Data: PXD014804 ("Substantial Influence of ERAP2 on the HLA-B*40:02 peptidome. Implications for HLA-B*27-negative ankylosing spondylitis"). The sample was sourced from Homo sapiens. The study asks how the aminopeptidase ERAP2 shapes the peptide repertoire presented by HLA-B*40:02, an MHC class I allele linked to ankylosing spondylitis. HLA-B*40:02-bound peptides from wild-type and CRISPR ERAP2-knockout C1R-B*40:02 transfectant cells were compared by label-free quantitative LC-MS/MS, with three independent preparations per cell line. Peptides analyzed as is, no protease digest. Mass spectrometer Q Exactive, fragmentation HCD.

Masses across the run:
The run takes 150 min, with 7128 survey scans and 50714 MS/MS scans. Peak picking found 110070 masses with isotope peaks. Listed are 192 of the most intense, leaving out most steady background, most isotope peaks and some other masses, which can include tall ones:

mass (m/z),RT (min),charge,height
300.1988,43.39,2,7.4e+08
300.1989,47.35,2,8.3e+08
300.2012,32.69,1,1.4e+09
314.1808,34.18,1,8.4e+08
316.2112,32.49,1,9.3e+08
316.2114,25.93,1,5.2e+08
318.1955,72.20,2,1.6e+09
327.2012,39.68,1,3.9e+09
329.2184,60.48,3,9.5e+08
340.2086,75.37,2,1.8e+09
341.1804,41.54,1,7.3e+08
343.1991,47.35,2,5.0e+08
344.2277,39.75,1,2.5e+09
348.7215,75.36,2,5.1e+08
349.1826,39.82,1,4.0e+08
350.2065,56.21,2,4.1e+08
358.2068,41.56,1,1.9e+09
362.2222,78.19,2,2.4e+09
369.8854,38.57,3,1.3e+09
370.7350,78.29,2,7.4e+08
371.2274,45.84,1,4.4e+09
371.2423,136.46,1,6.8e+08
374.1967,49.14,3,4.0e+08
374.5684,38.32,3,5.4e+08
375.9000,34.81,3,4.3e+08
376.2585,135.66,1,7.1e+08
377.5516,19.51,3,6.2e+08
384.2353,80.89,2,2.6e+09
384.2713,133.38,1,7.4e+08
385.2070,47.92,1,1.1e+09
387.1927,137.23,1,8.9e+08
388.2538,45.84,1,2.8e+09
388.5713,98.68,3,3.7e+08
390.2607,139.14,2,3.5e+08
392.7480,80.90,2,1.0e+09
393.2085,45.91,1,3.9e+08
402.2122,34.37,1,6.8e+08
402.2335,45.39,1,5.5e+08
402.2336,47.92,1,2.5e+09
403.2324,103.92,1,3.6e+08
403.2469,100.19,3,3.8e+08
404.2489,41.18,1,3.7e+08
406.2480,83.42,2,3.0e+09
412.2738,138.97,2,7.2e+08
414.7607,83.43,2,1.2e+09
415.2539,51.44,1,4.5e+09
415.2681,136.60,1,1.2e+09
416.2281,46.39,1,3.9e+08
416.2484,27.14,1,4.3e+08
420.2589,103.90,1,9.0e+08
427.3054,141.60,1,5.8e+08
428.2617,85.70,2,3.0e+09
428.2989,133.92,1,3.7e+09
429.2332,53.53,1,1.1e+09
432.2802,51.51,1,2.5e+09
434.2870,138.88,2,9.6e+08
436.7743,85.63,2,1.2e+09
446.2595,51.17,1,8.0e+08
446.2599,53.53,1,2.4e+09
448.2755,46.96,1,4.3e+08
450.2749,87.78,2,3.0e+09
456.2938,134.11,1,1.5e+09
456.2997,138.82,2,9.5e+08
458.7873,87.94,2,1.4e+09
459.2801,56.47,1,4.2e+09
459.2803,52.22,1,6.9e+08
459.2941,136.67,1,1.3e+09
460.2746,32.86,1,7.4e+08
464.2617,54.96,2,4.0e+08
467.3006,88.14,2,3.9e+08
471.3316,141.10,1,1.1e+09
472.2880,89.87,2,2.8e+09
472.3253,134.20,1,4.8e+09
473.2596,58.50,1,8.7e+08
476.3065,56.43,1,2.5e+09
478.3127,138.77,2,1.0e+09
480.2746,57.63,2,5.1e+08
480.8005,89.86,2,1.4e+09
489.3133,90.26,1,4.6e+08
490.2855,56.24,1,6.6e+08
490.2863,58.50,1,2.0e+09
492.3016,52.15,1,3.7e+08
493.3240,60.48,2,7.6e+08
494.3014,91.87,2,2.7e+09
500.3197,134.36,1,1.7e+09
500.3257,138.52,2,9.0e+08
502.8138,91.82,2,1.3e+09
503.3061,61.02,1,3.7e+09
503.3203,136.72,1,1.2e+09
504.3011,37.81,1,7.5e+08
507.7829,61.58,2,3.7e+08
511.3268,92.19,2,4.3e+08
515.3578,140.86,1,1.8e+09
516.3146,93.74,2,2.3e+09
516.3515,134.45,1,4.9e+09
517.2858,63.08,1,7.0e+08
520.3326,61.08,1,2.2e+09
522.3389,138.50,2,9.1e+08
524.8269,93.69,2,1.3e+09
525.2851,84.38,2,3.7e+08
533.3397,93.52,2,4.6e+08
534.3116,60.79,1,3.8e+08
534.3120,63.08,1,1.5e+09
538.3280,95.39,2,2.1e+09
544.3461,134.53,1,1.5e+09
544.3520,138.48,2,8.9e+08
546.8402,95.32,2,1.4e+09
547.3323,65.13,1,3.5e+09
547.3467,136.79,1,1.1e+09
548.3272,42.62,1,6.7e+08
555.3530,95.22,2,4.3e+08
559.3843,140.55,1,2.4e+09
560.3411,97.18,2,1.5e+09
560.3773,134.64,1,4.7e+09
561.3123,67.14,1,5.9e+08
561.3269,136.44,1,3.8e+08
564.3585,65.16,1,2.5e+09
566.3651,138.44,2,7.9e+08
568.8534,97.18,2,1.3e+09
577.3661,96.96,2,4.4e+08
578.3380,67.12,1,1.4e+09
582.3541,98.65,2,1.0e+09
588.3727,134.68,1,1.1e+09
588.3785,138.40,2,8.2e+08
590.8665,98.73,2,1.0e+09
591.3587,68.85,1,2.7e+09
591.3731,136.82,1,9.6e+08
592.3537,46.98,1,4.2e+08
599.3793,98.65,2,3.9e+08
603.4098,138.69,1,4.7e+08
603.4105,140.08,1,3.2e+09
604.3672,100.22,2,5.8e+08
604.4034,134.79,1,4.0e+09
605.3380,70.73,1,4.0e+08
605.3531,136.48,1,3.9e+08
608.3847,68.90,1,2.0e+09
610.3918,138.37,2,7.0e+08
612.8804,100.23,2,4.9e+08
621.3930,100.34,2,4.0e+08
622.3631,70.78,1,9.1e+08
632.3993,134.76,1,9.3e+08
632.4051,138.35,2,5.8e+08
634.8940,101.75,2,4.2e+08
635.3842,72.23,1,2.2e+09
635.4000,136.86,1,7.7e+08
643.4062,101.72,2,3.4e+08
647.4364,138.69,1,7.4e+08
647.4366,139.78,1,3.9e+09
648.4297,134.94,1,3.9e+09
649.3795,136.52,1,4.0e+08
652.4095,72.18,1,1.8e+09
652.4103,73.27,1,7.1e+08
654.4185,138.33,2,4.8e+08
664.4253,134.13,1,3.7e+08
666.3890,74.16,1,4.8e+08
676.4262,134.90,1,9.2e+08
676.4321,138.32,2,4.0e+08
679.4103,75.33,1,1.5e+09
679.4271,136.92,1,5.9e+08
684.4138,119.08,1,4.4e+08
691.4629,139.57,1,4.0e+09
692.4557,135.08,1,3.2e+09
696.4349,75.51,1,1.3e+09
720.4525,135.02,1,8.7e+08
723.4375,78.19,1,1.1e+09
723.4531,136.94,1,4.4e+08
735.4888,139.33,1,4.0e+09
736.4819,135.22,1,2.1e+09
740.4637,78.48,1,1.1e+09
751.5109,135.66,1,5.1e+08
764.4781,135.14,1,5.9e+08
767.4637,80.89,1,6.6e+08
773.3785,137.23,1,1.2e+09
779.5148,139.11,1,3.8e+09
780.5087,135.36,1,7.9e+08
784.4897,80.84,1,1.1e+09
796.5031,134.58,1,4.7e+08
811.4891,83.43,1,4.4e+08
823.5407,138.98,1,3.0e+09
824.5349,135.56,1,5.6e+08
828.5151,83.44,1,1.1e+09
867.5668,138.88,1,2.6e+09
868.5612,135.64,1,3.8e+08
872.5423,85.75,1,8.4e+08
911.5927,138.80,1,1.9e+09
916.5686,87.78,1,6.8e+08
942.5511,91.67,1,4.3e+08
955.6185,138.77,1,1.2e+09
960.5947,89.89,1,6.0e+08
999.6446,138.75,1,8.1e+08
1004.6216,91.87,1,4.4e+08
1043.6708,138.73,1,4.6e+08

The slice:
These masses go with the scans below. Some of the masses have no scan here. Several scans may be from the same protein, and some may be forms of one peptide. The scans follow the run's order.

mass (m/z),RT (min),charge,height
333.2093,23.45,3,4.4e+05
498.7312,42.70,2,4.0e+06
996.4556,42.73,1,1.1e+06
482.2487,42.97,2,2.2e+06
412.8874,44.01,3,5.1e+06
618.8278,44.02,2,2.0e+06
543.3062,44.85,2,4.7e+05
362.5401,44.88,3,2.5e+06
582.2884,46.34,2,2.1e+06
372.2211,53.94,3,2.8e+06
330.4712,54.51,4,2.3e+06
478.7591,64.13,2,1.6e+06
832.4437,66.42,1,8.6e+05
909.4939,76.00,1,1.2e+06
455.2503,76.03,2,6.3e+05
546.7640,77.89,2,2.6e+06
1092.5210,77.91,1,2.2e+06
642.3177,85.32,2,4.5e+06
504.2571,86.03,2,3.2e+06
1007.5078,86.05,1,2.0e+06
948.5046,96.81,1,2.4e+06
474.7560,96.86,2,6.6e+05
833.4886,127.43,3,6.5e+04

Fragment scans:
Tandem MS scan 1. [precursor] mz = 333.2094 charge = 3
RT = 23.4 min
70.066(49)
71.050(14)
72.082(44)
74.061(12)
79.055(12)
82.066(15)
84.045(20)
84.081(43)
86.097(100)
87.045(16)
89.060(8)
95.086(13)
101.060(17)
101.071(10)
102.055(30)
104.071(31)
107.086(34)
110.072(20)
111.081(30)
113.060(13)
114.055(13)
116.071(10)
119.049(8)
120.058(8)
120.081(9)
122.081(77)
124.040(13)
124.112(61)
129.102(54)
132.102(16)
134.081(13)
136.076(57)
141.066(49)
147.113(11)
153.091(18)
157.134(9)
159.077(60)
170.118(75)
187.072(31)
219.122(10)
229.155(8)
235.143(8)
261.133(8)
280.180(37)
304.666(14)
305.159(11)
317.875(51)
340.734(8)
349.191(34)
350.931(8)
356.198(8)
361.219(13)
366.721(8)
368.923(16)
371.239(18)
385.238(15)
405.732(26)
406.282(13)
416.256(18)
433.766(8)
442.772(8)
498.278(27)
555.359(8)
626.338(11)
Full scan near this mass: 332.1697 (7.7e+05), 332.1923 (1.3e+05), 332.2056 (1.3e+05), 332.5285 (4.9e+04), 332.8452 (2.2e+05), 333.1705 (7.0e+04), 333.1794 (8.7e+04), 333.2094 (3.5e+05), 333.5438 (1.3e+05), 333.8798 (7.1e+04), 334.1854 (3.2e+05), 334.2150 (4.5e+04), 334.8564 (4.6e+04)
Peak labels:
- 132.10: y1 +L
- 229.16: y2 +P
- 555.36: y5 +VRA
- 406.28: y7++ +KK
- 187.07: b2 +GE
- 385.24: b7++
- 433.77: b8++ +P
- 159.08: a2
- 70.07: immonium P
- 72.08: immonium V
- 84.05: immonium E-H2O
- 84.08: immonium K-NH3
- 86.10: immonium L/I
- 102.06: immonium E
Proposed peptide: GEKKVRAPL - 0.95
From: Dynactin subunit 4 (DCTN4, Q9UJW0)

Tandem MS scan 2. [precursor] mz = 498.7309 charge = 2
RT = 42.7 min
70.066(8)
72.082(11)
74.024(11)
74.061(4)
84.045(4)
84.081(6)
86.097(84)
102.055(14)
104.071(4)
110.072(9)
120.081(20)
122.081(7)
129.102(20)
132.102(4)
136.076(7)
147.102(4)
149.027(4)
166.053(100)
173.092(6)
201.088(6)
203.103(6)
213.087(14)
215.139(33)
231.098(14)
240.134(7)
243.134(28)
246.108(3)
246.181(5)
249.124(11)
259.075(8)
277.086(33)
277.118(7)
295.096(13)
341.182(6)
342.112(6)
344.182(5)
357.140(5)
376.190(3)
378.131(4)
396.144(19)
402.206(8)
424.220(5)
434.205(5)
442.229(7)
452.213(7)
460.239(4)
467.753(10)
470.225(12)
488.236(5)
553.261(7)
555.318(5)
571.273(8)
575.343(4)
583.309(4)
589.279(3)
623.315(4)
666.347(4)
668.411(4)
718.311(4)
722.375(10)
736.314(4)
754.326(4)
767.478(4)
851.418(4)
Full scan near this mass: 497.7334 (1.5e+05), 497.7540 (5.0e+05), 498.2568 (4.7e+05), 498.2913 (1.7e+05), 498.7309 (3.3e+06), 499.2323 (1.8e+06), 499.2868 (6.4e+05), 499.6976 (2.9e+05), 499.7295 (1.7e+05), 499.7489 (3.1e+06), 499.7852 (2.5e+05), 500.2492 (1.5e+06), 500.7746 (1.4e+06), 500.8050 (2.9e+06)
Peak labels:
- 166.05: y1 +M(+15.99)
- 295.10: y2 +E
- 396.14: y3 +T
- 754.33: y7
- 243.13: b2 +IE
- 344.18: b3 +T
- 488.24: b5 +GS
- 231.10: y2-CH4SO
- 277.09: y2-H2O
- 378.13: y3-H2O
- 589.28: y6-CH4SO
- 736.31: y7-H2O
- 470.23: b5-H2O
- 583.31: b6-H2O
- 215.14: a2
- 460.24: a5
- 246.11: TGS internal
- 74.06: immonium T
- 84.05: immonium E-H2O
- 86.10: immonium L/I
- 102.06: immonium E
Proposed peptide: IETGSITEM(+15.99) - 0.99
From: DNA repair protein RAD51 homolog 1 (RAD51, Q06609)

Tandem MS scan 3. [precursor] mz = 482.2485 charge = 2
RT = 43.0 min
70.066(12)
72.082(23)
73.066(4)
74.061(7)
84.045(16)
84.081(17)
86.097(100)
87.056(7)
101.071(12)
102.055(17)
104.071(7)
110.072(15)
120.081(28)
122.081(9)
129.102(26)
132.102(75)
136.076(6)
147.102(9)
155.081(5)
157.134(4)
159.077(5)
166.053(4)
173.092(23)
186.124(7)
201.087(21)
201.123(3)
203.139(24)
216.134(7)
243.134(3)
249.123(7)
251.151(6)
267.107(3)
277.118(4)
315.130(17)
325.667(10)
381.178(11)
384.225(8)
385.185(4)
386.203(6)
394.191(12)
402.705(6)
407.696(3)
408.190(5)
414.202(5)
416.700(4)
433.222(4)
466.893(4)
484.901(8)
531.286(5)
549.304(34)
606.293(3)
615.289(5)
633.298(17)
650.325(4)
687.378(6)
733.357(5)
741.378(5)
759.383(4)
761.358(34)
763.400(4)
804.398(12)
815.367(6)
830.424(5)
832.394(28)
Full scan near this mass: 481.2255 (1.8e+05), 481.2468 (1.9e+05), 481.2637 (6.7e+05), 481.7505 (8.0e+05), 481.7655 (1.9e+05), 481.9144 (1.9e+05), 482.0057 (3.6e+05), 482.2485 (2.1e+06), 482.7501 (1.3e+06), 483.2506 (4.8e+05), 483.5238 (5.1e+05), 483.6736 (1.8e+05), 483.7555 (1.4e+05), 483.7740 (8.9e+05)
Peak labels:
- 132.10: y1 +L
- 203.14: y2 +A
- 687.38: y6
- 277.12: b2 +FE
- 433.22: b3 +R
- 633.30: b5 +AE
- 761.36: b6 +Q
- 381.18: b6++
- 832.39: b7 +A
- 416.70: b7++
- 615.29: b5-H2O
- 815.37: b7-NH3
- 407.70: b7-H2O++
- 408.19: b7-NH3++
- 249.12: a2
- 733.36: a6
- 804.40: a7
- 173.09: AE-CO internal
- 201.09: AE internal
- 84.05: immonium E-H2O
- 86.10: immonium L/I
- 101.07: immonium Q
- 102.06: immonium E
- 120.08: immonium F
Proposed peptide: FERAEQAL - 0.98
From: tRNA-dihydrouridine(47) synthase [NAD(P)(+)]-like (DUS3L, Q96G46)

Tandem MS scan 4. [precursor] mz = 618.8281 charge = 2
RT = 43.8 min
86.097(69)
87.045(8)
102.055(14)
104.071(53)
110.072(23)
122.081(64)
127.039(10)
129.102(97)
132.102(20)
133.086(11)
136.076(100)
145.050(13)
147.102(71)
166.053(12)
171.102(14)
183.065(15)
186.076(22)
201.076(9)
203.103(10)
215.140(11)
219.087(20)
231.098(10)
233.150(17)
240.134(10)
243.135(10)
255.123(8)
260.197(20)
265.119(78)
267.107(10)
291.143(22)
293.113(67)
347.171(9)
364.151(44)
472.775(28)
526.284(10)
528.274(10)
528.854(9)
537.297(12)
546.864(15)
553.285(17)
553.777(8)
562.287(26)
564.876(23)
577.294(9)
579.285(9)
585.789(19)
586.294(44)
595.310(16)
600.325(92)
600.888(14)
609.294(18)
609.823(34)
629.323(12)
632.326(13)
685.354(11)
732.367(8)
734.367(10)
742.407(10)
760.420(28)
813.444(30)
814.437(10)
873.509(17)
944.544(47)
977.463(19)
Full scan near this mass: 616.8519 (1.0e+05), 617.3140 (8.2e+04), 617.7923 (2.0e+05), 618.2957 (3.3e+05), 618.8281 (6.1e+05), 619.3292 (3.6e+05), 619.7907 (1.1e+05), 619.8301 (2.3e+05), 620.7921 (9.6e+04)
Peak labels:
- 132.10: y1 +L
- 260.20: y2 +K
- 632.33: y5 +ENE
- 760.42: y6 +K
- 873.51: y7 +L
- 944.54: y8 +A
- 472.78: y8++
- 537.30: y9++ +E
- 293.11: b2 +YE
- 364.15: b3 +A
- 734.37: b6 +LKE
- 977.46: b8 +NE
- 553.29: b9++ +K
- 742.41: y6-H2O
- 265.12: a2
- 609.82: precursor-H2O++
- 86.10: immonium L/I
- 102.06: immonium E
- 136.08: immonium Y
Proposed peptide: YEALKENEKL - 0.99
From: Geminin (GMNN, O75496)

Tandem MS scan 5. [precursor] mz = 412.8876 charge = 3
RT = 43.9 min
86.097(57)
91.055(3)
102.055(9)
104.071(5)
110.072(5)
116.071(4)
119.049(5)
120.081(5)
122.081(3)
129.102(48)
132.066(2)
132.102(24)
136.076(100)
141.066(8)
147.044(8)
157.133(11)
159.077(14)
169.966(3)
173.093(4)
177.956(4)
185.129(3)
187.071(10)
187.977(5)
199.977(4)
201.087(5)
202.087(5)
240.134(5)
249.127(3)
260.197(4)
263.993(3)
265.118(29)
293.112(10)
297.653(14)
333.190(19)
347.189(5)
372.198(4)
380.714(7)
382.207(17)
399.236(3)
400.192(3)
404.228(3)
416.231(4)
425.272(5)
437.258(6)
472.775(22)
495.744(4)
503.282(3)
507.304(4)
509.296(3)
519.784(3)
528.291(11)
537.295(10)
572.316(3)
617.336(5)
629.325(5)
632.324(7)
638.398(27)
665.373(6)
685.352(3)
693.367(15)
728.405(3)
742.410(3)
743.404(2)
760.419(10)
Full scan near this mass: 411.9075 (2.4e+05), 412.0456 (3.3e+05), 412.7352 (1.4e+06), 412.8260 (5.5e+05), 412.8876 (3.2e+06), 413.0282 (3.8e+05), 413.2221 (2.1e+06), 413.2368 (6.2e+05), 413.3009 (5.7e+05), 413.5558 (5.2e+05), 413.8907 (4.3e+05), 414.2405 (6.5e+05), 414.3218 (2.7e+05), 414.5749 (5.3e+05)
The same neutral mass as scan 4, in a different charge state and at about the same time. The peaks in common include that scan's b2, y1, y2, y5, y6, y8++ and y9++.
Peak labels:
- 132.10: y1 +L
- 260.20: y2 +K
- 503.28: y4 +NE
- 632.32: y5 +E
- 760.42: y6 +K
- 380.71: y6++
- 437.26: y7++ +L
- 472.78: y8++ +A
- 537.30: y9++ +E
- 293.11: b2 +YE
- 742.41: y6-H2O
- 372.20: y6-NH3++
- 528.29: y9-H2O++
- 265.12: a2
- 157.13: AL-CO internal
- 173.09: EA-CO internal
- 185.13: AL internal
- 201.09: EA internal
- 86.10: immonium L/I
- 102.06: immonium E
- 136.08: immonium Y
Proposed peptide: YEALKENEKL - 0.99
From: Geminin (GMNN, O75496)

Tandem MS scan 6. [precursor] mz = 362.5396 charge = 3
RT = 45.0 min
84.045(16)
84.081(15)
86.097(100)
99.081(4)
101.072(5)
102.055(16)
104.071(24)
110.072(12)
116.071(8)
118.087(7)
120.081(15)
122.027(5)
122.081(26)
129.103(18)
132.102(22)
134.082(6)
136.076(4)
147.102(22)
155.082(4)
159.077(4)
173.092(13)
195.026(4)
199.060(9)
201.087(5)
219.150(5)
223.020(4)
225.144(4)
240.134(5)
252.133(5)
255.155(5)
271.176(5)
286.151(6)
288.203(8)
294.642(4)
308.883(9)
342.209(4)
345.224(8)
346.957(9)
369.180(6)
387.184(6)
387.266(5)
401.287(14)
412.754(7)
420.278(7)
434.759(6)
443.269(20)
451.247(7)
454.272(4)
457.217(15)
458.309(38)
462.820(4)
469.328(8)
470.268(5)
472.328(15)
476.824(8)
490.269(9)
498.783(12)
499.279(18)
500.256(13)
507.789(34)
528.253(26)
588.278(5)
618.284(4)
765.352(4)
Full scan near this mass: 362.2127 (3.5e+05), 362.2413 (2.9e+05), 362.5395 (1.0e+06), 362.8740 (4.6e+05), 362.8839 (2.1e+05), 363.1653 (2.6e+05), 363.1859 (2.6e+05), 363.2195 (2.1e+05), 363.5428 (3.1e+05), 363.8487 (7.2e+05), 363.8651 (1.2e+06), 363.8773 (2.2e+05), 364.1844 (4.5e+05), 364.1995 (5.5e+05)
Peak labels:
- 132.10: y1 +L
- 288.20: y2 +R
- 401.29: y3 +L
- 472.33: y4 +A
- 443.27: y7++ +REQ
- 507.79: y8++ +E
- 201.09: b2 +AE
- 271.18: y2-NH3
- 498.78: y8-H2O++
- 499.28: y8-NH3++
- 173.09: a2
- 84.05: immonium E-H2O
- 86.10: immonium L/I
- 101.07: immonium Q
- 102.06: immonium E
Proposed peptide: AEREQALRL - 0.99
From: Coiled-coil domain-containing protein 22 (CCDC22, O60826)

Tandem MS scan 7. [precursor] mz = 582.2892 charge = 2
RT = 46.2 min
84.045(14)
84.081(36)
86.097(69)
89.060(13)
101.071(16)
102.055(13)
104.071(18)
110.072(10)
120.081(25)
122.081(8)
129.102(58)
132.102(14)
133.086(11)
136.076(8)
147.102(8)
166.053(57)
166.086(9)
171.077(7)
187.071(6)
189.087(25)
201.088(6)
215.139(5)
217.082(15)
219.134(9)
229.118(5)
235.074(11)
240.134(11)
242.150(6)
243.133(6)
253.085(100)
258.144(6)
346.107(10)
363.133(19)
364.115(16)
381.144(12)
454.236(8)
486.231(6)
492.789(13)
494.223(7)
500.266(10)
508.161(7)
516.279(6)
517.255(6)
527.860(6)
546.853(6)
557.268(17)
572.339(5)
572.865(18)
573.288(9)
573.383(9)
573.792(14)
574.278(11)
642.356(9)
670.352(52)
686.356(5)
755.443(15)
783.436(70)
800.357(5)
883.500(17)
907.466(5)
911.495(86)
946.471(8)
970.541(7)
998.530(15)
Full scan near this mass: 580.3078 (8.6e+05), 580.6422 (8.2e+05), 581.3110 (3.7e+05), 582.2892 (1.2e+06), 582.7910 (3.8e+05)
Peak labels:
- 166.05: y1 +M(+15.99)
- 253.09: y2 +S
- 381.14: y3 +Q
- 494.22: y4 +L
- 486.23: b4
- 557.27: b5 +A
- 670.35: b6 +L
- 783.44: b7 +L
- 911.50: b8 +Q
- 998.53: b9 +S
- 189.09: y2-CH4SO
- 235.07: y2-H2O
- 363.13: y3-H2O
- 364.12: y3-NH3
- 642.36: a6
- 755.44: a7
- 883.50: a8
- 573.29: precursor-H2O++
- 201.09: EA internal
- 242.15: LQ internal
- 84.05: immonium E-H2O
- 86.10: immonium L/I
- 101.07: immonium Q
- 102.06: immonium E
Proposed peptide: REAEALLQSM(+15.99) - 0.99
From: Cytoplasmic dynein 1 intermediate chain 2 (DYNC1I2, Q13409)

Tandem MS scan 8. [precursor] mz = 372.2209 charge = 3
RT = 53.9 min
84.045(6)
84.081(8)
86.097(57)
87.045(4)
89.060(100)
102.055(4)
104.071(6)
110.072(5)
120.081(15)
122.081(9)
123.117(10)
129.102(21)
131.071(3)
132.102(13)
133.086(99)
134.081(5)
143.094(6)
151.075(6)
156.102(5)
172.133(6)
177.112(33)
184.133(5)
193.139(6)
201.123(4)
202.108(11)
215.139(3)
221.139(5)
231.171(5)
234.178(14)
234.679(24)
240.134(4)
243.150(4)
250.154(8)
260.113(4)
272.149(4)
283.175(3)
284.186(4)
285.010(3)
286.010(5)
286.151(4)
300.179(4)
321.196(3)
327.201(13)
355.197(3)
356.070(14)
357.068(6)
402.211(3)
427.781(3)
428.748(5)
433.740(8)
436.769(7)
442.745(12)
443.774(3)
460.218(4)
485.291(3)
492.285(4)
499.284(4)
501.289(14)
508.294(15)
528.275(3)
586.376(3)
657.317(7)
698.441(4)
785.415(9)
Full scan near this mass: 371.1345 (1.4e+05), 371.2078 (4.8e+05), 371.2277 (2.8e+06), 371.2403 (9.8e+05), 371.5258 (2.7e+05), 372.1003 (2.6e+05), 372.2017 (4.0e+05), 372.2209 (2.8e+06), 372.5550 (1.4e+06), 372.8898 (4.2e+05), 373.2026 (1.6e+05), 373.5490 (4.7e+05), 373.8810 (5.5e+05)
Peak labels:
- 132.10: y1 +L
- 231.17: y2 +V
- 443.77: y7++
- 508.29: y8++ +E
- 442.75: b7++
- 492.29: b8++ +V
- 499.28: y8-H2O++
- 433.74: b7-H2O++
- 201.12: a2
- 84.05: immonium E-H2O
- 84.08: immonium K-NH3
- 86.10: immonium L/I
- 102.06: immonium E
Proposed peptide: VERELEKVL - 0.80 / something else - 0.20
From: E3 ubiquitin-protein transferase RMND5A (RMND5A, Q9H871), if the peptide is right

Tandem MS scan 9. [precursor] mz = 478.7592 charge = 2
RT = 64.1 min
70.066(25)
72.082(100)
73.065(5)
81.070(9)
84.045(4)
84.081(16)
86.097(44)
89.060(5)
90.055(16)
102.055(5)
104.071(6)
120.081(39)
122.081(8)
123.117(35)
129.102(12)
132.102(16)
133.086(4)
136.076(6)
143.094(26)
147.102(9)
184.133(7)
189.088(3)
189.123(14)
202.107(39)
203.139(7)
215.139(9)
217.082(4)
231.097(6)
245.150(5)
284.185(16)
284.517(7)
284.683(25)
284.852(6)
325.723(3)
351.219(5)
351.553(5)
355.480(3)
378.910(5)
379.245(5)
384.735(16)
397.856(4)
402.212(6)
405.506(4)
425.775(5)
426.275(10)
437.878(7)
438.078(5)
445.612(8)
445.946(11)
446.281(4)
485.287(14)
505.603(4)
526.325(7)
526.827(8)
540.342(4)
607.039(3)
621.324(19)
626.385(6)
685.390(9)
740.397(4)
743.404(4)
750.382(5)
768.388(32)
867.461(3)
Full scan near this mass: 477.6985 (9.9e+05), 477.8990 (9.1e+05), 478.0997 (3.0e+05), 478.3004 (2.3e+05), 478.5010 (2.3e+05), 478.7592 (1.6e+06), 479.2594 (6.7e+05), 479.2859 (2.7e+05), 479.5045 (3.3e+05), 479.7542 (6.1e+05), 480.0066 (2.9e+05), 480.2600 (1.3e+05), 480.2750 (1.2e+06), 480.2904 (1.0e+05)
Peak labels:
- 90.06: y1 +A
- 189.12: y2 +V
- 621.32: b5
- 768.39: b6 +F
- 867.46: b7 +V
- 750.38: b6-H2O
- 740.40: a6
- 72.08: immonium V
- 84.05: immonium E-H2O
- 84.08: immonium K-NH3
- 86.10: immonium L/I
- 102.06: immonium E
- 120.08: immonium F
- 136.08: immonium Y
Proposed peptide: KEISYFVA - 0.45 / something else - 0.55
From: Bcl-2-related protein A1 (BCL2A1, Q16548), if the peptide is right

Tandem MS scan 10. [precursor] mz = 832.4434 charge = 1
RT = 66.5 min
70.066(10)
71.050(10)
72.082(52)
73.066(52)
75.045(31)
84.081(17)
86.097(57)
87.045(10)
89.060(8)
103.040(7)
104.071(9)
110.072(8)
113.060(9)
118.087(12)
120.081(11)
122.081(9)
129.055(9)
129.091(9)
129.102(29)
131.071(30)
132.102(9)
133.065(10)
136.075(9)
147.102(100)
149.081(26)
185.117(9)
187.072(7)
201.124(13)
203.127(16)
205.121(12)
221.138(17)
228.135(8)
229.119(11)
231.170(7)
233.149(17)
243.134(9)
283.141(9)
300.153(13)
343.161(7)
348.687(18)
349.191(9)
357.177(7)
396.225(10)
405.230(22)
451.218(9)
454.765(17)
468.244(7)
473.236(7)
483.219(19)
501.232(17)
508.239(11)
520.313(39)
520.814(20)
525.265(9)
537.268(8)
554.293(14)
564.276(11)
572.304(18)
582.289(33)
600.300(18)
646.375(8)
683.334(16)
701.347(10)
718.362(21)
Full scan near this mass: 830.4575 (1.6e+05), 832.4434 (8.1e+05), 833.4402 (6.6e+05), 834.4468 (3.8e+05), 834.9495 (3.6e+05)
Peak labels:
- 132.10: y1 +I
- 233.15: y2 +T
- 646.38: y7
- 187.07: b2 +GE
- 300.15: b3 +L
- 357.18: b4 +G
- 501.23: b6 +GS
- 600.30: b7 +V
- 701.35: b8 +T
- 483.22: b6-H2O
- 582.29: b7-H2O
- 683.33: b8-H2O
- 473.24: a6
- 572.30: a7
- 228.14: LGG internal
- 72.08: immonium V
- 86.10: immonium L/I
Proposed peptide: GELGGSVTI - 0.90 / EIGSNVTL - 0.10
Different peptides fit this precursor.
From: Immunoglobulin mu Fc receptor (FCMR, O60667)

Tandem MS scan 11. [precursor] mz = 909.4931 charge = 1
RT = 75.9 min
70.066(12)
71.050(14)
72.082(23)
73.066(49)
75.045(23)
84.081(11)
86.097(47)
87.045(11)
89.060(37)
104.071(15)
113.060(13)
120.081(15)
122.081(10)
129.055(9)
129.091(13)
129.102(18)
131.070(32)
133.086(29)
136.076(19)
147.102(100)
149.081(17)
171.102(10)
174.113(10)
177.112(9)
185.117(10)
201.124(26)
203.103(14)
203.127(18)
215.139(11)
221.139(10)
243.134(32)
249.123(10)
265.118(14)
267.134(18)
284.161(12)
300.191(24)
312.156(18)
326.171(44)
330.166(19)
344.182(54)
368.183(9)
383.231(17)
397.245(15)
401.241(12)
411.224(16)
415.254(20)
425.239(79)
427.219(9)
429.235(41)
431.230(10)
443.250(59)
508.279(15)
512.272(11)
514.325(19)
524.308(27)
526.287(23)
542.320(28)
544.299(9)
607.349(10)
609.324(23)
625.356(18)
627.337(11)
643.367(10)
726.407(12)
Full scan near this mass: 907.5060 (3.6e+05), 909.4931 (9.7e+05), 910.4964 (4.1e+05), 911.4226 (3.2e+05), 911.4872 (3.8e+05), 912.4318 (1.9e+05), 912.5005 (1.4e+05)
Peak labels:
- 267.13: y2 +TF
- 368.18: y3 +T
- 243.13: b2 +IE
- 344.18: b3 +T
- 443.25: b4 +V
- 542.32: b5 +V
- 643.37: b6 +T
- 249.12: y2-H2O
- 425.24: b4-H2O
- 524.31: b5-H2O
- 625.36: b6-H2O
- 726.41: b7-H2O
- 215.14: a2
- 415.25: a4
- 514.33: a5
- 300.19: TVV internal
- 312.16: ETV-H2O internal
- 330.17: ETV internal
- 401.24: TVVT internal
- 429.24: ETVV internal
- 72.08: immonium V
- 86.10: immonium L/I
- 120.08: immonium F
Proposed peptide: IETVVTTF - 0.95
From: Protein S100-A13 (S100A13, Q99584)

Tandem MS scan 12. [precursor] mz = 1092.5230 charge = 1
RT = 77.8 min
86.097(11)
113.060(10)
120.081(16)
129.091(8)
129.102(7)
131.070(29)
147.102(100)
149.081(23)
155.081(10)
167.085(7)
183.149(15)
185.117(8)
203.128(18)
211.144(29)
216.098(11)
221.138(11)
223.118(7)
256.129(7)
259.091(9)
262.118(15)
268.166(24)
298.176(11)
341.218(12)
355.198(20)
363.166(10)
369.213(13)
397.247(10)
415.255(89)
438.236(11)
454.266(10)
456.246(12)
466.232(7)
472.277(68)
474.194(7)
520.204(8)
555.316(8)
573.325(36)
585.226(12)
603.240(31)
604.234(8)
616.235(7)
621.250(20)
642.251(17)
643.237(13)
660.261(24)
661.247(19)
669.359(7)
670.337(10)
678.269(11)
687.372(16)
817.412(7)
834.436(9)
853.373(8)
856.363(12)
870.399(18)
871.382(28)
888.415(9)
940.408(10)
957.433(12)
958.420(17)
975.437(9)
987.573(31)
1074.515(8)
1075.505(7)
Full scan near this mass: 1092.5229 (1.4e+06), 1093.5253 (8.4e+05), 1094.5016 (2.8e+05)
Peak labels:
- 415.26: y4
- 472.28: y5 +G
- 573.33: y6 +T
- 687.37: y7 +N
- 834.44: y8 +F
- 259.09: b2 +EE
- 520.20: b4 +FN
- 621.25: b5 +T
- 678.27: b6 +G
- 888.42: b8 +PL
- 975.44: b9 +S
- 397.25: y4-H2O
- 454.27: y5-H2O
- 555.32: y6-H2O
- 669.36: y7-H2O
- 670.34: y7-NH3
- 817.41: y8-NH3
- 603.24: b5-H2O
- 604.23: b5-NH3
- 660.26: b6-H2O
- 661.25: b6-NH3
- 870.40: b8-H2O
- 871.38: b8-NH3
- 957.43: b9-H2O
- 958.42: b9-NH3
- 1074.52: precursor-H2O
- 1075.51: precursor-NH3
- 155.08: GP internal
- 183.15: PL-CO internal
- 211.14: PL internal
- 216.10: NT internal
- 256.13: TGP internal
- 262.12: FN internal
- 268.17: GPL internal
- 298.18: PLS internal
- 355.20: GPLS internal
- 363.17: FNT internal
- 369.21: TGPL internal
- 86.10: immonium L/I
- 120.08: immonium F
Proposed peptide: EEFNTGPLSV - 0.99
From: Small nuclear ribonucleoprotein Sm D2 (SNRPD2, P62316)

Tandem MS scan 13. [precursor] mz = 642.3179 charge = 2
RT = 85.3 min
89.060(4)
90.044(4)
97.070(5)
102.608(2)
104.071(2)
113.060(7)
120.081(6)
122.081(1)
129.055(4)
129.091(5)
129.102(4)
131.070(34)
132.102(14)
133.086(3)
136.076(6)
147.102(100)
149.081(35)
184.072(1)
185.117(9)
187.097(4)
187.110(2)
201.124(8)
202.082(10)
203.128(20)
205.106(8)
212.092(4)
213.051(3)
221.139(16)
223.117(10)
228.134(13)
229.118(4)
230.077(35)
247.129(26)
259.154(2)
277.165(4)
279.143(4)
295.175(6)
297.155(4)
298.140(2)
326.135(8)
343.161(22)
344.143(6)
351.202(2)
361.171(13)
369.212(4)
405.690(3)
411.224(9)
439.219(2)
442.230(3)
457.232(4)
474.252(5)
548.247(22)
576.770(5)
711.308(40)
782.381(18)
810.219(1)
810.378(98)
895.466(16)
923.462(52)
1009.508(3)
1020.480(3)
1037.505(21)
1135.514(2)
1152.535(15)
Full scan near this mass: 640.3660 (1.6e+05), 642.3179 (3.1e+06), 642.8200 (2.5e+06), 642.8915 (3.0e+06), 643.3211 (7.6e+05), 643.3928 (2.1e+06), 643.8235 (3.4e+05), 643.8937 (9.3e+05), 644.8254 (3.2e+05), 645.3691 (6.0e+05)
Peak labels:
- 132.10: y1 +L
- 247.13: y2 +D
- 361.17: y3 +N
- 474.25: y4 +I
- 548.25: b4
- 711.31: b5 +Y
- 810.38: b6 +V
- 405.69: b6++
- 923.46: b7 +I
- 1037.51: b8 +N
- 1152.54: b9 +D
- 576.77: b9++
- 229.12: y2-H2O
- 343.16: y3-H2O
- 344.14: y3-NH3
- 457.23: y4-NH3
- 1020.48: b8-NH3
- 1135.51: b9-NH3
- 782.38: a6
- 895.47: a7
- 1009.51: a8
- 202.08: ND-CO internal
- 228.13: IN internal
- 230.08: ND internal
- 442.23: VIND internal
- 120.08: immonium F
- 136.08: immonium Y
Proposed peptide: REFDYVINDL - 0.99
From: Spermine synthase (SMS, P52788)

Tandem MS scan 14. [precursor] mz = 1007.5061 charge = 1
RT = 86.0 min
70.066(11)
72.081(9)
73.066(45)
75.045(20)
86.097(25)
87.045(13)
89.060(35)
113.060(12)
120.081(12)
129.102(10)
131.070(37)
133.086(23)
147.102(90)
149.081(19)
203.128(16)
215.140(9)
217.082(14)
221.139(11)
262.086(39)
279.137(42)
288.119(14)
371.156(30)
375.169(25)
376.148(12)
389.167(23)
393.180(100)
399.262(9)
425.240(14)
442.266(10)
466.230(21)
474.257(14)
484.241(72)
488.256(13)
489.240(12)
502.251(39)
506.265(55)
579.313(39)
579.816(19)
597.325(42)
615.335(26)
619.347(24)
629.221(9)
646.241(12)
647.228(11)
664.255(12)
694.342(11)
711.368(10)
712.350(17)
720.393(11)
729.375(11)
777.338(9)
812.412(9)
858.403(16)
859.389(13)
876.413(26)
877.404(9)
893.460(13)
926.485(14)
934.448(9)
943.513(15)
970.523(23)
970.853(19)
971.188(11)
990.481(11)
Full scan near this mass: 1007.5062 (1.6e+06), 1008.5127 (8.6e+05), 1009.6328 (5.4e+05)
Peak labels:
- 279.14: y2 +M(+15.99)L
- 393.18: y3 +N
- 506.27: y4 +L
- 619.35: y5 +L
- 720.39: y6 +T
- 217.08: b2 +SE
- 288.12: b3 +A
- 389.17: b4 +T
- 502.25: b5 +L
- 615.34: b6 +L
- 729.38: b7 +N
- 876.41: b8 +M(+15.99)
- 215.14: y2-CH4SO
- 375.17: y3-H2O
- 442.27: y4-CH4SO
- 488.26: y4-H2O
- 489.24: y4-NH3
- 371.16: b4-H2O
- 484.24: b5-H2O
- 597.33: b6-H2O
- 711.37: b7-H2O
- 712.35: b7-NH3
- 812.41: b8-CH4SO
- 858.40: b8-H2O
- 859.39: b8-NH3
- 474.26: a5
- 943.51: precursor-CH4SO
- 990.48: precursor-NH3
- 262.09: NM(+15.99) internal
- 399.26: ATLL internal
- 86.10: immonium L/I
Proposed peptide: SEATLLNM(+15.99)L - 0.99
From: Putative ribosomal protein uL10-like (RPLP0P6, Q8NHW5) (or a close relative)

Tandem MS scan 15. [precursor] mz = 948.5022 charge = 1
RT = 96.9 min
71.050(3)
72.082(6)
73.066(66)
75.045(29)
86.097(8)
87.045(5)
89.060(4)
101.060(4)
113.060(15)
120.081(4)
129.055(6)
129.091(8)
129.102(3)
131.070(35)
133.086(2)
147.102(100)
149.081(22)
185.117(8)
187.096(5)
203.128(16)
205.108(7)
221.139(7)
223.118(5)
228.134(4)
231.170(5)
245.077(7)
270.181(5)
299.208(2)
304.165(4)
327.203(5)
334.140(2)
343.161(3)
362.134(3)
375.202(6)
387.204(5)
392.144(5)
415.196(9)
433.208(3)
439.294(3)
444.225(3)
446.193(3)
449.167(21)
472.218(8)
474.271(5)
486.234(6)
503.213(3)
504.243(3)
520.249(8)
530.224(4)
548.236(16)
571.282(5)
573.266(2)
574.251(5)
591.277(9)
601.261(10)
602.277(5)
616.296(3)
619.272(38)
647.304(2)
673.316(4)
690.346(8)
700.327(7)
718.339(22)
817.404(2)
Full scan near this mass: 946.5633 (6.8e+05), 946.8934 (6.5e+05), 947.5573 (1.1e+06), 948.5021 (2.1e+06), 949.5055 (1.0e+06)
Peak labels:
- 231.17: y2 +VI
- 245.08: b2 +DE
- 392.14: b3 +F
- 449.17: b4 +G
- 548.24: b5 +V
- 619.27: b6 +A
- 718.34: b7 +V
- 817.40: b8 +V
- 530.22: b5-H2O
- 601.26: b6-H2O
- 700.33: b7-H2O
- 591.28: a6
- 690.35: a7
- 228.13: GVA internal
- 270.18: VAV internal
- 304.17: FGV internal
- 327.20: GVAV internal
- 334.14: EFG internal
- 375.20: FGVA internal
- 433.21: EFGV internal
- 72.08: immonium V
- 86.10: immonium L/I
- 120.08: immonium F
Proposed peptide: DEFGVAVVI - 0.99
From: DNA repair protein RAD51 homolog 1 (RAD51, Q06609)

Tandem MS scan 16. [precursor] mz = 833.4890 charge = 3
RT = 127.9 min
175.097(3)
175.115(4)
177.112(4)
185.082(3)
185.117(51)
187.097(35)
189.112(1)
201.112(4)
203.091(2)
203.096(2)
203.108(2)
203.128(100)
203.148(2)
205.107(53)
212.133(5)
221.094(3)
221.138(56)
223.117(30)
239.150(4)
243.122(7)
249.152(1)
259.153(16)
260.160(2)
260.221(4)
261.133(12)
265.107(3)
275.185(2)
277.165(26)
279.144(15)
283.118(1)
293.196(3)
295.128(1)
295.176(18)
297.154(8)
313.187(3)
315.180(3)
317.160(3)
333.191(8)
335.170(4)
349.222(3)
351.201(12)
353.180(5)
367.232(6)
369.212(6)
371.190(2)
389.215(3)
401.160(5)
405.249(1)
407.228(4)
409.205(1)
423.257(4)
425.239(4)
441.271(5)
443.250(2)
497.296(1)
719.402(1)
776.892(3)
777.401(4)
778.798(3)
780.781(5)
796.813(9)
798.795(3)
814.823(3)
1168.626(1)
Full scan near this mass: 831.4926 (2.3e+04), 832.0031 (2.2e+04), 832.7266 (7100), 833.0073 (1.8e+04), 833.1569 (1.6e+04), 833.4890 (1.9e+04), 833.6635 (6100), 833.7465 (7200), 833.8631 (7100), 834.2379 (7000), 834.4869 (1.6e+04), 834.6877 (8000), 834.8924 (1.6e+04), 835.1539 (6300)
Peak labels: -
Proposed peptide: no confident match

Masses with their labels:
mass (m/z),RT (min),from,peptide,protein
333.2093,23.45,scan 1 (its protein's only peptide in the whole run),GEKKVRAPL,DCTN4 (rests on one peptide)
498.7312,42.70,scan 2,IETGSITEM(+15.99),RAD51
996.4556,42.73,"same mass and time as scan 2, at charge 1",IETGSITEM(+15.99),RAD51
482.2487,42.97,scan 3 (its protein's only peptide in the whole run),FERAEQAL,DUS3L (rests on one peptide)
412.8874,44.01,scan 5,YEALKENEKL,GMNN
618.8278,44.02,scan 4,YEALKENEKL,GMNN
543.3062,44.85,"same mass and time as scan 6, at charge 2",AEREQALRL,CCDC22
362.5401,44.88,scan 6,AEREQALRL,CCDC22
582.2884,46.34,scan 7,REAEALLQSM(+15.99),DYNC1I2
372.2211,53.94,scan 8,VERELEKVL (uncertain),"RMND5A, if the peptide is right"
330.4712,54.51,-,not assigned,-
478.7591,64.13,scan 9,KEISYFVA (only a guess),"BCL2A1, if the peptide is right"
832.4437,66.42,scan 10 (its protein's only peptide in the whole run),GELGGSVTI,FCMR (rests on one peptide)
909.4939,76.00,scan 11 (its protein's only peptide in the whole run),IETVVTTF,S100A13 (rests on one peptide)
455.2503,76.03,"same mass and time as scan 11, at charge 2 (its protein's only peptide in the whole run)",IETVVTTF,S100A13 (rests on one peptide)
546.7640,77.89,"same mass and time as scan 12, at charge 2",EEFNTGPLSV,SNRPD2
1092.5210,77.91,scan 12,EEFNTGPLSV,SNRPD2
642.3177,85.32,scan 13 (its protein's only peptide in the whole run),REFDYVINDL,SMS (rests on one peptide)
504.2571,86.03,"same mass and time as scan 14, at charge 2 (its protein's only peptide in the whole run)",SEATLLNM(+15.99)L,RPLP0P6 (or a close relative) (rests on one peptide)
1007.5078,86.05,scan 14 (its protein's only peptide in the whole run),SEATLLNM(+15.99)L,RPLP0P6 (or a close relative) (rests on one peptide)
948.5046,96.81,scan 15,DEFGVAVVI,RAD51
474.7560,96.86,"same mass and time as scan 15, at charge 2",DEFGVAVVI,RAD51
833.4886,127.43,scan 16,not assigned,-

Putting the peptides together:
- Scans 2 and 15: 2 peptides of DNA repair protein RAD51 homolog 1 (RAD51, Q06609). These scans cover residues 117-125 and 257-265 of its 339 residues.